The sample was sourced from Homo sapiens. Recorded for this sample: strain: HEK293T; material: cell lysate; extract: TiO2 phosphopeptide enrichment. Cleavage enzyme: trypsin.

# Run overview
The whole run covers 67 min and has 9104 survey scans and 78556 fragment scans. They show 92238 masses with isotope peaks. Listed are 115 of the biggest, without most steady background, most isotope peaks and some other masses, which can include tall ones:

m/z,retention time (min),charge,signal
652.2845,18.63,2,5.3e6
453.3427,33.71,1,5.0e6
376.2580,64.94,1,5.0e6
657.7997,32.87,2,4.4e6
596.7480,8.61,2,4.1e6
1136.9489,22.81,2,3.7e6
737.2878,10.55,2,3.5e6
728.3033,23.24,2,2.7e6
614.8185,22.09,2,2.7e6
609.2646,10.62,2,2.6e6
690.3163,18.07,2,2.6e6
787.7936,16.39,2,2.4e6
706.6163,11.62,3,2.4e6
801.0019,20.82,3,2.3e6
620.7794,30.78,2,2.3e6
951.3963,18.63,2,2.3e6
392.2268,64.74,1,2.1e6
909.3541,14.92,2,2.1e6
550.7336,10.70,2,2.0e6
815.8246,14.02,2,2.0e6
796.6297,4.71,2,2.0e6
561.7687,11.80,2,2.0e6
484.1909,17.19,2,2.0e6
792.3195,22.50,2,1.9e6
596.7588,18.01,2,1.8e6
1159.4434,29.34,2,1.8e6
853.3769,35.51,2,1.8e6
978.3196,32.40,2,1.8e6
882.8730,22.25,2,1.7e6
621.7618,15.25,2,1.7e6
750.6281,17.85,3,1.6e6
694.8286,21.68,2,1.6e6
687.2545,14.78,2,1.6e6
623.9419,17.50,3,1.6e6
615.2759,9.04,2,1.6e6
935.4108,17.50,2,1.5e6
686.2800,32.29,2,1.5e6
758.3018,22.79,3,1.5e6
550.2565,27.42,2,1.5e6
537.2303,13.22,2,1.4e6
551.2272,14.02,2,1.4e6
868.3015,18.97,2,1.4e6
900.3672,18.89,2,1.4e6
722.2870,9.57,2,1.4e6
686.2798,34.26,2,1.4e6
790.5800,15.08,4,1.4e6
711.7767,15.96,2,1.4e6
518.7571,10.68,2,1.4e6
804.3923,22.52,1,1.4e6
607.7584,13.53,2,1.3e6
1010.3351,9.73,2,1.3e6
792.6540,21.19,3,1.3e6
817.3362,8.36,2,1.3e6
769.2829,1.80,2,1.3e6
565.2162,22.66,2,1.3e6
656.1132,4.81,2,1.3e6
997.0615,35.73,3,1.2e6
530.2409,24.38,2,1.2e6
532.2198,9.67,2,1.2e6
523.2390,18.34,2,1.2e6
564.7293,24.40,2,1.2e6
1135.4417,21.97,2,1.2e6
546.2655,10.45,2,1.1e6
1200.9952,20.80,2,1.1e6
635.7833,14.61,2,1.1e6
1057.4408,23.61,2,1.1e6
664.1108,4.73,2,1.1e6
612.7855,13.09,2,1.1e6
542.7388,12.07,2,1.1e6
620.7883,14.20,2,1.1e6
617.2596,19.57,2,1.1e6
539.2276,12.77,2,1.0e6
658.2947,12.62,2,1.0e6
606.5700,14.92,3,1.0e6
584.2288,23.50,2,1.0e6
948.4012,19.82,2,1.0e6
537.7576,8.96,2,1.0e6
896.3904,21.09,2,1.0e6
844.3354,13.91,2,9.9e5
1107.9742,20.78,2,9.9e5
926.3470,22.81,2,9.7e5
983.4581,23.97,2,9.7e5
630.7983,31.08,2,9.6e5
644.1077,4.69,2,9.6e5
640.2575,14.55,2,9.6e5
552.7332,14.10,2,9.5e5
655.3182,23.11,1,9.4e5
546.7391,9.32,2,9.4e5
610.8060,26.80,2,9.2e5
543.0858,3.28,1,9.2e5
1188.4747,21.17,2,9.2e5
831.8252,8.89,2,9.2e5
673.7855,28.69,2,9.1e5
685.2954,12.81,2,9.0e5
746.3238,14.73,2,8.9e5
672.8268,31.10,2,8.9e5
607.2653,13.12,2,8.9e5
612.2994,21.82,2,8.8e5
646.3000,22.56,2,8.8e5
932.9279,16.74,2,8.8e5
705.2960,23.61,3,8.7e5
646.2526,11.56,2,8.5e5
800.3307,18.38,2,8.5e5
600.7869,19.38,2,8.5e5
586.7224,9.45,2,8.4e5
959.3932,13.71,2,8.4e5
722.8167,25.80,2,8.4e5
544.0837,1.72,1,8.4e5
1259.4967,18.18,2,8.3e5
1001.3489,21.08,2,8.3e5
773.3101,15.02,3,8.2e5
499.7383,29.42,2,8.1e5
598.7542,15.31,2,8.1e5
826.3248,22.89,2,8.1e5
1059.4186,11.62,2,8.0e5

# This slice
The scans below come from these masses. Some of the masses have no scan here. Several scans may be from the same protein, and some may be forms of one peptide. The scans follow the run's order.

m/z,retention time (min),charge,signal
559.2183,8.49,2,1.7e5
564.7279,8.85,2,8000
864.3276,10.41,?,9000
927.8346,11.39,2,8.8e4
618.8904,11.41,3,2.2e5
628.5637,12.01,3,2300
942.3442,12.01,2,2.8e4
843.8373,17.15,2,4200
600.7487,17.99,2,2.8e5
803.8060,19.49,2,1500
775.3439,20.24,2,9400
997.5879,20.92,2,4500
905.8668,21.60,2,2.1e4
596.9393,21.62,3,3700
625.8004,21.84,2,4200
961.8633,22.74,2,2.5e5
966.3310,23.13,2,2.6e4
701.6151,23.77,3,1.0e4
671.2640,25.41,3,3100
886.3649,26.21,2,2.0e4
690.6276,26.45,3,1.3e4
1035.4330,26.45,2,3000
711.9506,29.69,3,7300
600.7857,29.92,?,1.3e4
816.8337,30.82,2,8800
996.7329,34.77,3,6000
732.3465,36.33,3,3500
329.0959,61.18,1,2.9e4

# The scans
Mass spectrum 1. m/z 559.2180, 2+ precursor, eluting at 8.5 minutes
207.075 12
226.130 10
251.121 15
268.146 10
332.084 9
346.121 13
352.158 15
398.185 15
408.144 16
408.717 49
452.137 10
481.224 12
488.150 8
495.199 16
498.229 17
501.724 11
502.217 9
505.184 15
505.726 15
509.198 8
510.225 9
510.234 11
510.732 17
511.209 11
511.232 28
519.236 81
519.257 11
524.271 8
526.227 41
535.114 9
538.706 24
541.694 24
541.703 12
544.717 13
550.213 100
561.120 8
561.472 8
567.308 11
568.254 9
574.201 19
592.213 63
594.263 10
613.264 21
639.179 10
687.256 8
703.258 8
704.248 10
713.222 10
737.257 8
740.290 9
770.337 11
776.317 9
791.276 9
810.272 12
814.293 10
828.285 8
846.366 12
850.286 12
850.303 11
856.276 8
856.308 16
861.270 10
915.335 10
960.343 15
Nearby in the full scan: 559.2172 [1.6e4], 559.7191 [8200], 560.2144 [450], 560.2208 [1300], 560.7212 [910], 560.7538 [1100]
Possible peptides:
  [Gln->pyro-Glu]-QREESY[Phospho]SR, confident
Labelled peaks: prec-H2O++ 550.213, y4 592.213, b4 526.227, b5 613.264, y4-H2O 574.201, a4 498.229, y7-NH3++ 495.199, y3 505.184, prec-H3PO4++ 510.234, y6 850.303, y3-NH3 488.150, b4-NH3 509.198, y5-H2O 703.258, b6 856.276

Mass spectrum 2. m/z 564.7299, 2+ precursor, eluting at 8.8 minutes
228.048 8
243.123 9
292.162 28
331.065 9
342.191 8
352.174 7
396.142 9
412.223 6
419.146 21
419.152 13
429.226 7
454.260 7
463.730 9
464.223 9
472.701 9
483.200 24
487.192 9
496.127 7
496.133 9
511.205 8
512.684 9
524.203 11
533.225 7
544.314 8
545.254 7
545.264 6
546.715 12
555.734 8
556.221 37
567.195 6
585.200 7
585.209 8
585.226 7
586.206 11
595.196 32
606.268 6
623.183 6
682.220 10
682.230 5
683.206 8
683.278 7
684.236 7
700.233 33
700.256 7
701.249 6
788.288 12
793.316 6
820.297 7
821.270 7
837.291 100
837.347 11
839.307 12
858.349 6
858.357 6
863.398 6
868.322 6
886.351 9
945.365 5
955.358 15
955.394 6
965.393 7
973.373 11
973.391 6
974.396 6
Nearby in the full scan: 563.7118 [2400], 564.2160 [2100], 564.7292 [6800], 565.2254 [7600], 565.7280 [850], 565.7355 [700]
Possible peptides:
  YKHDY[Phospho]VSH, confident
Labelled peaks: y6 837.291, prec-NH3++ 556.221, y5 700.233, HDY[Phospho]V internal 595.196, b2 292.162, y7++ 483.200, b7-H2O 955.358, y6++ 419.152, b7 973.373, y5-H2O 682.220, b7++ 487.192, b6 886.351, y4 585.209, prec-H2O++ 555.734, b3 429.226, HDY[Phospho] internal 496.127, y7 965.393, y4-H2O 567.195, a6 858.357, b6-H2O 868.322

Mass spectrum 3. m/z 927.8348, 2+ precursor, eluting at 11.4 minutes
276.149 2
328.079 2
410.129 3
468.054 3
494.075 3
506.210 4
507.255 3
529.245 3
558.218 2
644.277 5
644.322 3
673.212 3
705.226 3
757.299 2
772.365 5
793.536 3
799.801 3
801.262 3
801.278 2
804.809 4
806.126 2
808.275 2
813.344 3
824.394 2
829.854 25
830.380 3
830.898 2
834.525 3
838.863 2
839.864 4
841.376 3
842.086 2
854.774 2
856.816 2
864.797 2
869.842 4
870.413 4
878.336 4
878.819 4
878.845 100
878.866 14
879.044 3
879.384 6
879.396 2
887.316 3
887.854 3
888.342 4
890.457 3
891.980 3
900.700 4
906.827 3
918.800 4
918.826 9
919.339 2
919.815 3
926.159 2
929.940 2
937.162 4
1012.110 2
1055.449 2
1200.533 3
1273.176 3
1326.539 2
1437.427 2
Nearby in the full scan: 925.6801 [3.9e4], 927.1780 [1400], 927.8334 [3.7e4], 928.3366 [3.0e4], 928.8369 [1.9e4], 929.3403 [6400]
Possible peptides:
  WGREDKS[Phospho]DQS[Phospho]DDEK, confident
Labelled peaks: prec-H3PO4++ 878.845, prec-H2O++ 918.826, b6 772.365, b5 644.277, y4 506.210, b4 529.245, y6 801.262, y5 673.212, b7-H3PO4 841.376, y2 276.149, b13++ 854.774, y11-H2O 1437.427, y12-H3PO4++ 757.299

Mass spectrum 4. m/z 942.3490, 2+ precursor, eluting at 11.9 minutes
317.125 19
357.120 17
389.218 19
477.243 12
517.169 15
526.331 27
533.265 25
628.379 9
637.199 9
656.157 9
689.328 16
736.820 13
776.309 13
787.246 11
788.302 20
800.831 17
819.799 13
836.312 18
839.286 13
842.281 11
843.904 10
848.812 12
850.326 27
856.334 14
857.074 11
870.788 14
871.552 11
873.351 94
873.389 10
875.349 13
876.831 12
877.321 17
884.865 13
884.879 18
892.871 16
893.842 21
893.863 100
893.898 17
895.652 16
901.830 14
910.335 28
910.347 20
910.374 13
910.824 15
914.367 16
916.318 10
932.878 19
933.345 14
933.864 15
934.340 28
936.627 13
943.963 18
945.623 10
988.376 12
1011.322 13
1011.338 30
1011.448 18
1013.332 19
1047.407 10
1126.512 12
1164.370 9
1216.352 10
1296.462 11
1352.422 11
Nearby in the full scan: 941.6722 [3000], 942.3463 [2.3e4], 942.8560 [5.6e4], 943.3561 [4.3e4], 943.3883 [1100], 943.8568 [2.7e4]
Possible peptides:
  MGGGGAM[Oxidation]NM[Oxidation]GDPY[Phospho]GSGGQK, likely
  M[Oxidation]GGGGAM[Oxidation]NMGDPY[Phospho]GSGGQK, unlikely
Labelled peaks under the best match: y8 873.351, b11 1011.338, y6 533.265, prec-CH4SO++ 910.347, y4 389.218, prec-H2O++ 933.345, y8-NH3 856.334, y7 776.309, y16++ 819.799, b9 839.286, y9 988.376, y18++ 876.831

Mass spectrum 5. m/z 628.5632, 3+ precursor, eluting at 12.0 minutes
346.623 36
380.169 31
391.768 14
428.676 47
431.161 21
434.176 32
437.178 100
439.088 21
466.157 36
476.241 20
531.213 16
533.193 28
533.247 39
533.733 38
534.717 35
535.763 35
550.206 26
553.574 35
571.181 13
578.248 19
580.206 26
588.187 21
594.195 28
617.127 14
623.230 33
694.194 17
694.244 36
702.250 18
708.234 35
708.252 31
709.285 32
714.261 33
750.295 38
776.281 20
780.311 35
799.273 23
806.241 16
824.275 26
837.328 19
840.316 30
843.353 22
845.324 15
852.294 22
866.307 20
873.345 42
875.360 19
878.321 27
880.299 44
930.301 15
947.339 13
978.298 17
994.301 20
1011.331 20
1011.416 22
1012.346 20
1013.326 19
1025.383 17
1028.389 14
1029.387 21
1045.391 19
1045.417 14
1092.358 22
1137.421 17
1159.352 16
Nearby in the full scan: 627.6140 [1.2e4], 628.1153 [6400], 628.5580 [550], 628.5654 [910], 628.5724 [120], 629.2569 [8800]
Possible peptides:
  M[Oxidation]GGGGAM[Oxidation]NMGDPY[Phospho]GSGGQK, possible
  MGGGGAM[Oxidation]NM[Oxidation]GDPY[Phospho]GSGGQK, unlikely
Labelled peaks under the best match: y8++ 437.178, y8 873.345, b8 708.252, y17++ 840.316, b7 594.195, y11-NH3++ 580.206, y5 476.241, b11-NH3 994.301, b11 1011.331, y10 1045.391, y10-NH3 1028.389

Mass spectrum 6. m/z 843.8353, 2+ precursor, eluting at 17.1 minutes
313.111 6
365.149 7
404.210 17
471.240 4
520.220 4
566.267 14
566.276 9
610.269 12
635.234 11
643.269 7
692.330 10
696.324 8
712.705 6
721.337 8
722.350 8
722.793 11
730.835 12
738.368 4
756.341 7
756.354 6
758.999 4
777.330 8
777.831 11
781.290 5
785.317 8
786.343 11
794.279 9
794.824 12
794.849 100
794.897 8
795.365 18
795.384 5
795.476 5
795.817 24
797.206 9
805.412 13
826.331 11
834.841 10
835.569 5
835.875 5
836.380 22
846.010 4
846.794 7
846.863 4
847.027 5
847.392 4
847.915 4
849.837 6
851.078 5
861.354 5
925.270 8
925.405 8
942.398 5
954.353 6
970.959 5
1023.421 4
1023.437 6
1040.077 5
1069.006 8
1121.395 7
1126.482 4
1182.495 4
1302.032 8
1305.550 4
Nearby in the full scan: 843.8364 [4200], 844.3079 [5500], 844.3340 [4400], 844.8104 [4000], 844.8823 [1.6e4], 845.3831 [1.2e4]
Possible peptides:
  NQGGYDRYS[Phospho]GGNYR, likely
  NQGGYDRY[Phospho]SGGNYR, unlikely
Labelled peaks under the best match: prec-H3PO4++ 794.849, y5 566.267, b6 635.234, y12++ 722.793, prec-H2O++ 834.841, b9 1121.395, b9-H3PO4 1023.421, b5 520.220

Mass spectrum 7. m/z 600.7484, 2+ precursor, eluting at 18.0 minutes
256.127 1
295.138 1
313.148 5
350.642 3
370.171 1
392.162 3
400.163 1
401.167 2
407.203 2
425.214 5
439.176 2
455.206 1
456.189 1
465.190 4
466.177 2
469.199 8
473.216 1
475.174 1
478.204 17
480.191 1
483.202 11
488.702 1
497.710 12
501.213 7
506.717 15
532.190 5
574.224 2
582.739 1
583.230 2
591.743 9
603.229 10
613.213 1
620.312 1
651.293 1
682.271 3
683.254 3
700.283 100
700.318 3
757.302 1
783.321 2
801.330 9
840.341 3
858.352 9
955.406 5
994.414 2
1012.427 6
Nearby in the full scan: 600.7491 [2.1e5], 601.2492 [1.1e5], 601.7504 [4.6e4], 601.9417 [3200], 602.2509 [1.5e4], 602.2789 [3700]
Possible peptides:
  GMGPGTPAGY[Phospho]GR, confident
Labelled peaks: y6 700.283, y9++ 478.204, y10++ 506.717, y10-H2O++ 497.710, b6-H2O 483.202, y5 603.229, y7 801.330, prec-H2O++ 591.743, y8 858.352, y9-H2O++ 469.199, b6 501.213, y10 1012.427, y9 955.406, y4 532.190, y6++ 350.642, y8-H2O 840.341, y7-H2O++ 392.162, y6-NH3 683.254, y10-H2O 994.414, y7-H2O 783.321, y7++ 401.167, b5 400.163, a6 473.216, y3 475.174, b8-H2O 651.293

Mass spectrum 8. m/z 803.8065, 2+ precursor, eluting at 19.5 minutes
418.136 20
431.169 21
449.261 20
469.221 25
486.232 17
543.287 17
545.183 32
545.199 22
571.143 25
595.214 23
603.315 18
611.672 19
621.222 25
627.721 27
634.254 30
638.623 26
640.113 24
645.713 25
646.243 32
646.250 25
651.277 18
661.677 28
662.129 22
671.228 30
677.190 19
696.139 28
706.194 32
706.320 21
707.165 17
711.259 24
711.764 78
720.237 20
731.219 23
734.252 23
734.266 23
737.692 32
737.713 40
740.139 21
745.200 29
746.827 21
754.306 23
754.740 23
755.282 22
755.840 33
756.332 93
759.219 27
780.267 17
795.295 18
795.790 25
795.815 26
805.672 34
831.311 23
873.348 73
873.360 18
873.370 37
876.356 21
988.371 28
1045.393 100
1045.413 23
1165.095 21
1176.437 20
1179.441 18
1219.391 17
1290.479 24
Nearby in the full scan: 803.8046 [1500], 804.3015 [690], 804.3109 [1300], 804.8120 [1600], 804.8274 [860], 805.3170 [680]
Possible peptides:
  GGAMNMGDPY[Phospho]GSGGQK, probable
Labelled peaks: y10 1045.393, y8 873.348, b6-NH3 545.183, y9 988.371, prec-NH3++ iso1 795.790, y12 1290.479, y13++ 711.259, b9 831.311, b5 431.169, y11 1176.437, NMGD internal 418.136, prec-NH3++ 795.295

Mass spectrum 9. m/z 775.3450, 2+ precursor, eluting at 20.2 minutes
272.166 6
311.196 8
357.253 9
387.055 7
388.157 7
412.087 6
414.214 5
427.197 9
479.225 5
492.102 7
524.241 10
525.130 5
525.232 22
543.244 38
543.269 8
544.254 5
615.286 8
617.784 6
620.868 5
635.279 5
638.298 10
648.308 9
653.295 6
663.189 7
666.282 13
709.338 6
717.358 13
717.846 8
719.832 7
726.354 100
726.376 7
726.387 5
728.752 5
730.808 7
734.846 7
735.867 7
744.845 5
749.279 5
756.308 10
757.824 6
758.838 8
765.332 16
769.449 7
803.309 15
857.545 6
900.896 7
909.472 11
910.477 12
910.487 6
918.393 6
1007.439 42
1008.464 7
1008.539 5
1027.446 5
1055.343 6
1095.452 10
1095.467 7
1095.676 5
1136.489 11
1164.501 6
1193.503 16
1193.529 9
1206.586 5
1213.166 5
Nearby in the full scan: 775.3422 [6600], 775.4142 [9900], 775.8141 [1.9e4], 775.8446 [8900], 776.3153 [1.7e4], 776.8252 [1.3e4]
Possible peptides:
  EQVDASNC[Carbamidomethyl]LGEAEK, possible
Labelled peaks: y9 1007.439, b5 543.244, b5-H2O 525.232, y11 1193.503

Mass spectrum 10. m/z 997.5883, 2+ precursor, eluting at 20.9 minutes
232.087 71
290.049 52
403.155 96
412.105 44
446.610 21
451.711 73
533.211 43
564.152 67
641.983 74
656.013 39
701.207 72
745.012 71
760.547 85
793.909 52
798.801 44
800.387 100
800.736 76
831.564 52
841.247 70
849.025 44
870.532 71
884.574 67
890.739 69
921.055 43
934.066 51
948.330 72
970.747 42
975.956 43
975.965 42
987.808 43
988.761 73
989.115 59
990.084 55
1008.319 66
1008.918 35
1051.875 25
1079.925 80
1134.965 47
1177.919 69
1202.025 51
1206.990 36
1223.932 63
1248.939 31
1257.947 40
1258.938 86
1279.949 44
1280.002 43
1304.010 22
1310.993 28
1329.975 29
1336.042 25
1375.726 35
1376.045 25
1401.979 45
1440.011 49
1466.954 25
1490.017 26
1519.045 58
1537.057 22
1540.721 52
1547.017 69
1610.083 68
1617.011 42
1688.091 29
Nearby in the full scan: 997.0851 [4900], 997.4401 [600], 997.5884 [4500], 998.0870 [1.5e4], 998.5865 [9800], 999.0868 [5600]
Possible peptides:
  IVERRDALLVIQWNIR, possible
Labelled peaks: nothing assigned

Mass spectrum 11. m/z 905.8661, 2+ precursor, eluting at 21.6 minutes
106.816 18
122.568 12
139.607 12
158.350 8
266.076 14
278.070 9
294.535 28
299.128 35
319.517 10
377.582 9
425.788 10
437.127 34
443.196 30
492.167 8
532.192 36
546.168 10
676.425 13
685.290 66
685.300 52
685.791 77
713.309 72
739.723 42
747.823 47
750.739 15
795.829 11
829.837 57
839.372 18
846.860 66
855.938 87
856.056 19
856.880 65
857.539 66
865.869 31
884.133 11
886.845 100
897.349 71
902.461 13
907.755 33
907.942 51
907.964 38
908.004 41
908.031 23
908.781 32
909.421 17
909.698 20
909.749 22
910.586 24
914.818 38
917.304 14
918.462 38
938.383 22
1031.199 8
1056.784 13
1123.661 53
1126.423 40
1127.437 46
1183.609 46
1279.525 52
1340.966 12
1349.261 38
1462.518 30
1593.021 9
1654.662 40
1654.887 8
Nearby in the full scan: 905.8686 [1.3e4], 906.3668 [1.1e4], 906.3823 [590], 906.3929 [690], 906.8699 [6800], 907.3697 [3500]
Possible peptides:
  YYDSRPGGYGYGY[Phospho]GR, possible
Labelled peaks: prec-NH3++ 897.349, b5 685.290, prec-H3PO4++ 856.880, b11 1279.525, y10 1126.423, y4 532.192, b7 839.372

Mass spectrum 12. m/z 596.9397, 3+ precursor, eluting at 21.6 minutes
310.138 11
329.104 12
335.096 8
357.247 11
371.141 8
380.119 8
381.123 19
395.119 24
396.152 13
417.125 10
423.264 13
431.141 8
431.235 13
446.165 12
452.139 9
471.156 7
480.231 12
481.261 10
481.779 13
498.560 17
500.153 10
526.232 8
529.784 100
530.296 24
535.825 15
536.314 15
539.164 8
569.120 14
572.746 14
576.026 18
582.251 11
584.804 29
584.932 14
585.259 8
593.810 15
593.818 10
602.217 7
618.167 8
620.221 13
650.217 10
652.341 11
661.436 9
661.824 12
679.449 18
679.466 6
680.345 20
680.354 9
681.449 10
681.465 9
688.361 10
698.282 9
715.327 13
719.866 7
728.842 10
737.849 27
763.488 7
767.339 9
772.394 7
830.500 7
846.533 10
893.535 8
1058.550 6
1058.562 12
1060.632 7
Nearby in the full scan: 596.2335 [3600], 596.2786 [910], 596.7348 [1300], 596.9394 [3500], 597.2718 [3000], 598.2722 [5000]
Possible peptides:
  EGEDGDQPTT[Phospho]PPKPLK, likely
  EGEDGDQPT[Phospho]TPPKPLK, unlikely
Labelled peaks under the best match: y9++ 529.784, y10-H2O++ 584.804, y6 679.449, y9 1058.562, y3 357.247, y10++ 593.818, EDGD internal 417.125, y13-NH3++ 728.842, y8++ 481.261, y13-H3PO4++ 688.361, PTT[Phospho] internal 380.119, b4 431.141

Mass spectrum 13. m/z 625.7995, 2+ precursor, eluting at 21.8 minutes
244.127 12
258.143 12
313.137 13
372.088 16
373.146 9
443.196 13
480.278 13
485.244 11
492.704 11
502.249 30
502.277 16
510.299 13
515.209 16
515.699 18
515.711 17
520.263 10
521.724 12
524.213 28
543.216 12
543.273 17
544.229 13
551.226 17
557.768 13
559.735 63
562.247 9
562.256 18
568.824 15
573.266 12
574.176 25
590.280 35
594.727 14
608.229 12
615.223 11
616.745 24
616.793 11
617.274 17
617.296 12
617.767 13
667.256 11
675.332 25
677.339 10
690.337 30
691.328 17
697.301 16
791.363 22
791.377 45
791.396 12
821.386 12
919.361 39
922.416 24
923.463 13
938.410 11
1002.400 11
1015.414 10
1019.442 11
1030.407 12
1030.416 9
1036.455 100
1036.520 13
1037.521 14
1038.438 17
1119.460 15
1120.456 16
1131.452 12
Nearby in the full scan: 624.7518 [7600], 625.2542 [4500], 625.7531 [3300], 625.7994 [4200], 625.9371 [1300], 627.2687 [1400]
Possible peptides:
  TLNMTTSPEEK, confident
Labelled peaks: y9 1036.455, y7 791.377, y4 502.249, y8 922.416, b4-NH3 443.196, y2-H2O 258.143, prec-H2O++ iso1 617.296, prec-H2O++ 616.793

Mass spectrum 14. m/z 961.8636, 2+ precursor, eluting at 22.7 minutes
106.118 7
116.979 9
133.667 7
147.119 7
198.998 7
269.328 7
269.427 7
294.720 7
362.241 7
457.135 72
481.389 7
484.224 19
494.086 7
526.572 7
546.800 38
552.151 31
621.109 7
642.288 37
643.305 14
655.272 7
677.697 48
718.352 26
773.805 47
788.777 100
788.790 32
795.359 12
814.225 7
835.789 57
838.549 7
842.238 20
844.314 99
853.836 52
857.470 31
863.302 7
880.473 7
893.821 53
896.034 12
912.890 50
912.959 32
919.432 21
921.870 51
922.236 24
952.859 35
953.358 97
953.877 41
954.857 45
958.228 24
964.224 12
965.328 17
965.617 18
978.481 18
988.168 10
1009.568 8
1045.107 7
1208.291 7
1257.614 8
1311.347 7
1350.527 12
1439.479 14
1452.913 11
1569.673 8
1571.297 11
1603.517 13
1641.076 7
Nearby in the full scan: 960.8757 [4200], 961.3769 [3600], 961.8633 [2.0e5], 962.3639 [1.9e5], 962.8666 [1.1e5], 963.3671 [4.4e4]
Possible peptides:
  FAQHGTFEY[Phospho]EY[Phospho]SQR, possible
  FAQHGTFEYEY[Phospho]S[Phospho]QR, unlikely
Labelled peaks under the best match: y11++ 788.777, prec-NH3++ 953.358, prec-H3PO4++ 912.890, b6 642.288, prec-H2O++ 952.859, b4 484.224, y10 1439.479, b12-NH3 1603.517

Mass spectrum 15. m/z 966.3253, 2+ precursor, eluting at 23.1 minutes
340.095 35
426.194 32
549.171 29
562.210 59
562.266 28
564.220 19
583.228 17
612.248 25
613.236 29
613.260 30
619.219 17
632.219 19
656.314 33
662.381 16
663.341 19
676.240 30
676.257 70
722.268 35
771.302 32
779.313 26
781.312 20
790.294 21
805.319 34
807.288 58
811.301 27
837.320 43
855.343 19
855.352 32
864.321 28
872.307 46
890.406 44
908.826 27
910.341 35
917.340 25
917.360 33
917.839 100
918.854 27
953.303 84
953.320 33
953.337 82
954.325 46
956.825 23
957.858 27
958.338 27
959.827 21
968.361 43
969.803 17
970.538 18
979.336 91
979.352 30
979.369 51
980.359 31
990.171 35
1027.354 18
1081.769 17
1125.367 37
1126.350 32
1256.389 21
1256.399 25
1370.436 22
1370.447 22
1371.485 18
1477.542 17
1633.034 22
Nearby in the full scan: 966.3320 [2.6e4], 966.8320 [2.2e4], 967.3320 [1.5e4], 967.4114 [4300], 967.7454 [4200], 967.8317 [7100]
Possible peptides:
  MGGGGAMNMGDPY[Phospho]GS[Phospho]GGQK, probable
Labelled peaks: b11 979.336, b8 676.257, b7 562.210, b9 807.288, y17++ 872.307, y10 1125.367, y8 953.320, y6 613.236, b10 864.321, y11 1256.399, prec-H3PO4++ 917.340, y12 1370.447, y8-H3PO4 855.343

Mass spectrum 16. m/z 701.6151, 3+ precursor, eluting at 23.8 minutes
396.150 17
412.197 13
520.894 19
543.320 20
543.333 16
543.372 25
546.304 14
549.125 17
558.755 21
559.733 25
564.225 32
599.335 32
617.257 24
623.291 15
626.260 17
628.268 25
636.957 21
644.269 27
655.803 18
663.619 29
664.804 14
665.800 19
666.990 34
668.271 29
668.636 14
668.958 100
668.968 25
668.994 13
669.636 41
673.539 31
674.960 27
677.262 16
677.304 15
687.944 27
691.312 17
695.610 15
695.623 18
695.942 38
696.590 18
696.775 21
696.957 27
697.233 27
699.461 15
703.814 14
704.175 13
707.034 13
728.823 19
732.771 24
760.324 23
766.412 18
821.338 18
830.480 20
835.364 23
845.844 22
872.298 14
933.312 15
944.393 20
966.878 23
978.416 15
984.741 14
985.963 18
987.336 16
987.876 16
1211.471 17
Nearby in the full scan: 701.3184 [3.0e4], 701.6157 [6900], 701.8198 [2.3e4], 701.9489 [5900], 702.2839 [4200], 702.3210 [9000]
Possible peptides:
  [Acetyl]-AAGGDHGS[Phospho]PDSY[Phospho]RSPLASR, unlikely
  [Acetyl]-AAGGDHGS[Phospho]PDSYRS[Phospho]PLASR, unlikely
Labelled peaks under the best match: prec-H3PO4+++ 668.958, prec-NH3+++ 695.942, y9++ 558.755, y5 543.320, y11-H2O++ 655.803, b5-H2O 396.150, b8-H3PO4 677.262, b10 987.336, prec-H2O+++ 695.610, y11++ 664.804, b9 872.298

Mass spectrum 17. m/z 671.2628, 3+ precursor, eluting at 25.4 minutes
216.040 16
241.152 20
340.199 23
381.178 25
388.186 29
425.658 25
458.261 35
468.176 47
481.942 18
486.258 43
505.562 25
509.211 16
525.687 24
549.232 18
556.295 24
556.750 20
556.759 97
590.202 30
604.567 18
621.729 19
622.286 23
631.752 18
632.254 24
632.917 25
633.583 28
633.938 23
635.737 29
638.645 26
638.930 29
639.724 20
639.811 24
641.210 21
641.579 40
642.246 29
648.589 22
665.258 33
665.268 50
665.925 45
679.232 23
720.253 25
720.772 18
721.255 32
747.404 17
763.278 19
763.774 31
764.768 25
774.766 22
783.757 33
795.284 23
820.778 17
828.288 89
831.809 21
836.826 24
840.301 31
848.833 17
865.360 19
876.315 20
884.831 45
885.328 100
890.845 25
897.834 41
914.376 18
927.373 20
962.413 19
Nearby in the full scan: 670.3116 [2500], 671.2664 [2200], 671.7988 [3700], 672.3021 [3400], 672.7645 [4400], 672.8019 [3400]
Possible peptides:
  DKLESEMEDAY[Phospho]HEHQA, confident
Labelled peaks: y13++ 828.288, y7++ 468.176, y14++ 884.831, b4 486.258, b14++ 897.834, a4 458.261, prec-H2O+++ 665.258, y12++ 763.774, y9++ 590.202, y15+++ 632.917, y11++ 720.253, y8++ 525.687, y14-NH3++ 876.315, b8 962.413

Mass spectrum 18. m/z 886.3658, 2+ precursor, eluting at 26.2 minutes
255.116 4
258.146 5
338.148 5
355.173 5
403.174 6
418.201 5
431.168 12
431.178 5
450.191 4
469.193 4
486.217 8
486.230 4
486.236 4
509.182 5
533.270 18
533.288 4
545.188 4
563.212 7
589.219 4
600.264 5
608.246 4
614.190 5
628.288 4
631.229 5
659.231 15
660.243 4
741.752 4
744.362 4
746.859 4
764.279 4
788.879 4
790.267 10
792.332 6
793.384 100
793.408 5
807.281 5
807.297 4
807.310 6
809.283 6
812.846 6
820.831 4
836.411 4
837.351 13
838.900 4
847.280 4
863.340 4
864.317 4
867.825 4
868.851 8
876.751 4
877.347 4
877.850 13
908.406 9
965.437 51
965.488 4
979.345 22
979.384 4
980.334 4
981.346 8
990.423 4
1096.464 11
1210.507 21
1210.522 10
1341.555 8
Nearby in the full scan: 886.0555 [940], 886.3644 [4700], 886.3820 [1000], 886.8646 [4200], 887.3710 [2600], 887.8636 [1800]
Relative to scan 15, this peptide measures about 159.92 Da lighter. Shared peaks include scan 15's b9, b10 and b11. Shifted by that mass, divided by the ion's charge: scan 15's y8 to 793.384, y10 to 965.437, y11 to 1096.464, y12 to 1210.522, y17++ to 792.332.
Possible peptides:
  MGGGGAMNMGDPYGSGGQK, confident
Labelled peaks: y8 793.384, y10 965.437, b11 979.345, y6 533.270, b8-NH3 659.231, prec-NH3++ 877.850, b6 431.168, y11 1096.464, y12 1210.522, b9-NH3 790.267, y9 908.406, y13 1341.555, a6 403.174, y17++ 792.332, y2-NH3 258.146, b10-NH3 847.280, b9 807.297, y18++ 820.831, b10 864.317, prec-H2O++ 877.347

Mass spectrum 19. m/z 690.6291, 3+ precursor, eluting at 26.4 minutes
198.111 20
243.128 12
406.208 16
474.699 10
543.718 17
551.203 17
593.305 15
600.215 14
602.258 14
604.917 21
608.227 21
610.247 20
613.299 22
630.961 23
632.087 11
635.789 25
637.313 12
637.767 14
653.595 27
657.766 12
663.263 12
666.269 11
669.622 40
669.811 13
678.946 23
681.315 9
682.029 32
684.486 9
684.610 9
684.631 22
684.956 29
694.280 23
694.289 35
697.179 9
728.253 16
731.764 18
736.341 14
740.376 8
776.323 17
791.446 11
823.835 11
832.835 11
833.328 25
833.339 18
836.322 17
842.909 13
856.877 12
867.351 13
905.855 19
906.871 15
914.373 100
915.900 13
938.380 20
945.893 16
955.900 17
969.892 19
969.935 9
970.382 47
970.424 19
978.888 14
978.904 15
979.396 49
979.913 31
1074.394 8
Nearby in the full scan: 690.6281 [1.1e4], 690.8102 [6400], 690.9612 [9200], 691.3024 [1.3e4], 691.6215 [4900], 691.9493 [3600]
Possible peptides:
  LEYNYNSHNVY[Phospho]IM[Oxidation]ADK, probable
Labelled peaks: y14++ 914.373, y15-NH3++ 970.382, y11++ 694.289, prec-NH3+++ 684.956, prec-H2O+++ 684.631, y15-H2O++ 969.892, y14-NH3++ 905.855, y13++ iso1 833.339, y6 836.322, y5 593.305, y15++ 978.888, b7-NH3 867.351, b5-NH3 666.269, y13-H2O++ 823.835, y13++ 832.835

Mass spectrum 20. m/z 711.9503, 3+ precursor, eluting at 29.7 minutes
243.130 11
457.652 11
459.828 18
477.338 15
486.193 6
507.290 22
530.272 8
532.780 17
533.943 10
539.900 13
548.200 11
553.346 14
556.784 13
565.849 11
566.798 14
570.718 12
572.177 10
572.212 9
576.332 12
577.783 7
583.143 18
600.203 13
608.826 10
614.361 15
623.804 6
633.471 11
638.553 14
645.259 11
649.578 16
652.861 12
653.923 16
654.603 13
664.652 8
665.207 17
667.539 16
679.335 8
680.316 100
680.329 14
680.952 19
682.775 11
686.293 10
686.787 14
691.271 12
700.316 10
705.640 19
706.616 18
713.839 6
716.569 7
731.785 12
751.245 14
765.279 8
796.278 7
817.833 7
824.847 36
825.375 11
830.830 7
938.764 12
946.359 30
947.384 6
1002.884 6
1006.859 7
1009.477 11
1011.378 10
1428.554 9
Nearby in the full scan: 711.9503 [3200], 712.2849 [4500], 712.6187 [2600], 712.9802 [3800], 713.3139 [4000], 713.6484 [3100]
Possible peptides:
  LEY[Phospho]NYNSHNVY[Phospho]IMADK, likely
  LEY[Phospho]NY[Phospho]NSHNVYIMADK, unlikely
Labelled peaks under the best match: y13++ 824.847, y14++ 946.359, b4 600.203, b2 243.130, y11++ 686.293, a4 572.212

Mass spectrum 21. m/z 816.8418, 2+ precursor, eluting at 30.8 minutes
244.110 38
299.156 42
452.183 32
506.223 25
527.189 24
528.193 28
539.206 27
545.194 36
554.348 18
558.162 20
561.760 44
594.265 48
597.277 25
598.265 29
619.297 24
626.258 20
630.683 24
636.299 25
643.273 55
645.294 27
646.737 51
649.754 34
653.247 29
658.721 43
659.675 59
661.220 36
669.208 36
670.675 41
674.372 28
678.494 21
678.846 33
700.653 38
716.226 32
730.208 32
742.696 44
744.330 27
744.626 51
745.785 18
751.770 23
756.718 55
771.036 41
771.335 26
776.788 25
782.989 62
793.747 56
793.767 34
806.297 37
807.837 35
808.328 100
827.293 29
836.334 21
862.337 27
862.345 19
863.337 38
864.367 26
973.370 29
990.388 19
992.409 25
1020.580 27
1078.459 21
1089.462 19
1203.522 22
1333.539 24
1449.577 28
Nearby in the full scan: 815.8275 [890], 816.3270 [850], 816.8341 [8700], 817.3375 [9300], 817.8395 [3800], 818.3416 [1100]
Possible peptides:
  WNENVQY[Phospho]LSEDR, confident
Labelled peaks: prec-NH3++ 808.328, b5 643.273, prec-H2O++ 807.837, y7-NH3 973.370, y6 862.337, b6 771.335, y4 506.223, b4-NH3 527.189, y5 619.297, y9 1203.522, b5-NH3 626.258, y8 1089.462, y7 990.388

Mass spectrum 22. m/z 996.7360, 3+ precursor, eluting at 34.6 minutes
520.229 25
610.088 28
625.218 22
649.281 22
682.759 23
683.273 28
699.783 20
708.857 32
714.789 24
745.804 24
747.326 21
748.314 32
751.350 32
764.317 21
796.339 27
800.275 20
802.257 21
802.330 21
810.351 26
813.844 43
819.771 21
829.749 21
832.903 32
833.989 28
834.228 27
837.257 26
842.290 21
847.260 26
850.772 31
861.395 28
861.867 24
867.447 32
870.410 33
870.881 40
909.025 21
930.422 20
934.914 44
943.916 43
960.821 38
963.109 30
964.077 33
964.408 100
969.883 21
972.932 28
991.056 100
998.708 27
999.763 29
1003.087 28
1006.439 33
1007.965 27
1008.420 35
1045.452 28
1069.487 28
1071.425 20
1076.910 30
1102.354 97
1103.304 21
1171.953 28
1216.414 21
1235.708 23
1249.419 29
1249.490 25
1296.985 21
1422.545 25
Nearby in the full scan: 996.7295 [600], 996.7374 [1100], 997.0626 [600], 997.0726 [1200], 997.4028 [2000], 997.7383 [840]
Possible peptides: not identified

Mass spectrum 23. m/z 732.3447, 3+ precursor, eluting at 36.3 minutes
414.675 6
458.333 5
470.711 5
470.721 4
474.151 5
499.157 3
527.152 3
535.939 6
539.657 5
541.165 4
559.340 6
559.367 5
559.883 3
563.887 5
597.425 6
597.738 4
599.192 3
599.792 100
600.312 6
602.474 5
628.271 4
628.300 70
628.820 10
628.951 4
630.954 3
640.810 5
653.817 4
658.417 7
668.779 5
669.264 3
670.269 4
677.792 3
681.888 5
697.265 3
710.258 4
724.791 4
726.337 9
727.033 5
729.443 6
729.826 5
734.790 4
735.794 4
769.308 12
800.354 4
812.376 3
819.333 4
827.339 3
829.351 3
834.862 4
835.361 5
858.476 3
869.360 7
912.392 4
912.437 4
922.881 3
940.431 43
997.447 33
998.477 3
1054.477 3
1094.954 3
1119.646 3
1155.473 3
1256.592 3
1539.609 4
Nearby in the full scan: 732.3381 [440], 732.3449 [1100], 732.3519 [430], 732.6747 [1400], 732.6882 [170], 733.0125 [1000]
Possible peptides:
  LREQY[Phospho]GLGPY[Phospho]EAVTPLTK, confident
Labelled peaks: y10++ 599.792, y11++ 628.300, b7 940.431, b8 997.447, b12++ 769.308, prec-H2O+++ 726.337, b14++ 869.360, y6 658.417, y5 559.340, y7 729.443, y14++ iso1 835.361, y14++ 834.862, PY[Phospho]EA internal 541.165, b7++ 470.721, b11-H2O++ 724.791, b10++ 669.264, b6 827.339, y8 858.476, GPY[Phospho]E internal 527.152

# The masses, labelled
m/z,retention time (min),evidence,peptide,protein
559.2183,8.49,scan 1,[Gln->pyro-Glu]-QREESY[Phospho]SR,SFPQ
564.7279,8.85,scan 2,YKHDY[Phospho]VSH,TP53BP1
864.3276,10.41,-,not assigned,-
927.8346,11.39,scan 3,WGREDKS[Phospho]DQS[Phospho]DDEK,LEO1
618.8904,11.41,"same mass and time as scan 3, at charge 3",WGREDKS[Phospho]DQS[Phospho]DDEK,LEO1
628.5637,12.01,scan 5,M[Oxidation]GGGGAM[Oxidation]NMGDPY[Phospho]GSGGQK (site uncertain),SFPQ
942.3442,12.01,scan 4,MGGGGAM[Oxidation]NM[Oxidation]GDPY[Phospho]GSGGQK (site uncertain),SFPQ
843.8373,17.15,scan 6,NQGGYDRYS[Phospho]GGNYR (site uncertain),RBM3
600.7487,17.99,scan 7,GMGPGTPAGY[Phospho]GR,SFPQ
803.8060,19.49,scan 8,GGAMNMGDPY[Phospho]GSGGQK,SFPQ
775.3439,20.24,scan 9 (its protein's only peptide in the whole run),EQVDASNC[Carbamidomethyl]LGEAEK (uncertain),"KLHL7, if the peptide is right (rests on one peptide)"
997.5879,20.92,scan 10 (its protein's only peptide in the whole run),IVERRDALLVIQWNIR (uncertain),"MYH6, if the peptide is right (rests on one peptide)"
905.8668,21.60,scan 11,YYDSRPGGYGYGY[Phospho]GR (uncertain),"RBM3, if the peptide is right"
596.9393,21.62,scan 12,EGEDGDQPTT[Phospho]PPKPLK (site uncertain),LIG1
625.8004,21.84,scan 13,TLNMTTSPEEK,GMPS
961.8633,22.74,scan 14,FAQHGTFEY[Phospho]EY[Phospho]SQR (only a guess),"SFPQ, if the peptide is right"
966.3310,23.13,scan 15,MGGGGAMNMGDPY[Phospho]GS[Phospho]GGQK,SFPQ
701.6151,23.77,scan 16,[Acetyl]-AAGGDHGS[Phospho]PDSY[Phospho]RSPLASR (only a guess),"ADSL, if the peptide is right"
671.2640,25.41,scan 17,DKLESEMEDAY[Phospho]HEHQA,SFPQ
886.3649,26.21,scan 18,MGGGGAMNMGDPYGSGGQK,SFPQ
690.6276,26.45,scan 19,LEYNYNSHNVY[Phospho]IM[Oxidation]ADK,GFP
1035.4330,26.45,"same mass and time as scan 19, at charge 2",LEYNYNSHNVY[Phospho]IM[Oxidation]ADK,GFP
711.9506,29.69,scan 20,LEY[Phospho]NYNSHNVY[Phospho]IMADK (uncertain),"GFP, if the peptide is right"
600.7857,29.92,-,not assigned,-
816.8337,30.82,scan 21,WNENVQY[Phospho]LSEDR,ORC4
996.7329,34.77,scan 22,not assigned,-
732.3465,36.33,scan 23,LREQY[Phospho]GLGPY[Phospho]EAVTPLTK,TP53BP1
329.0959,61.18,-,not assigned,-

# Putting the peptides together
- Scans 1, 4, 5, 7, 8, 15, 17 and 18: 5 peptides of Splicing factor, proline- and glutamine-rich (SFPQ, P23246). These scans cover residues 517-532, 592-599, 612-630 and 682-693 of its 707 residues. Scan 14 may belong here too.
- Scans 2 and 23: 2 peptides of TP53-binding protein 1 (TP53BP1, Q12888). These scans cover residues 1596-1613 and 1965-1972 of its 1972 residues.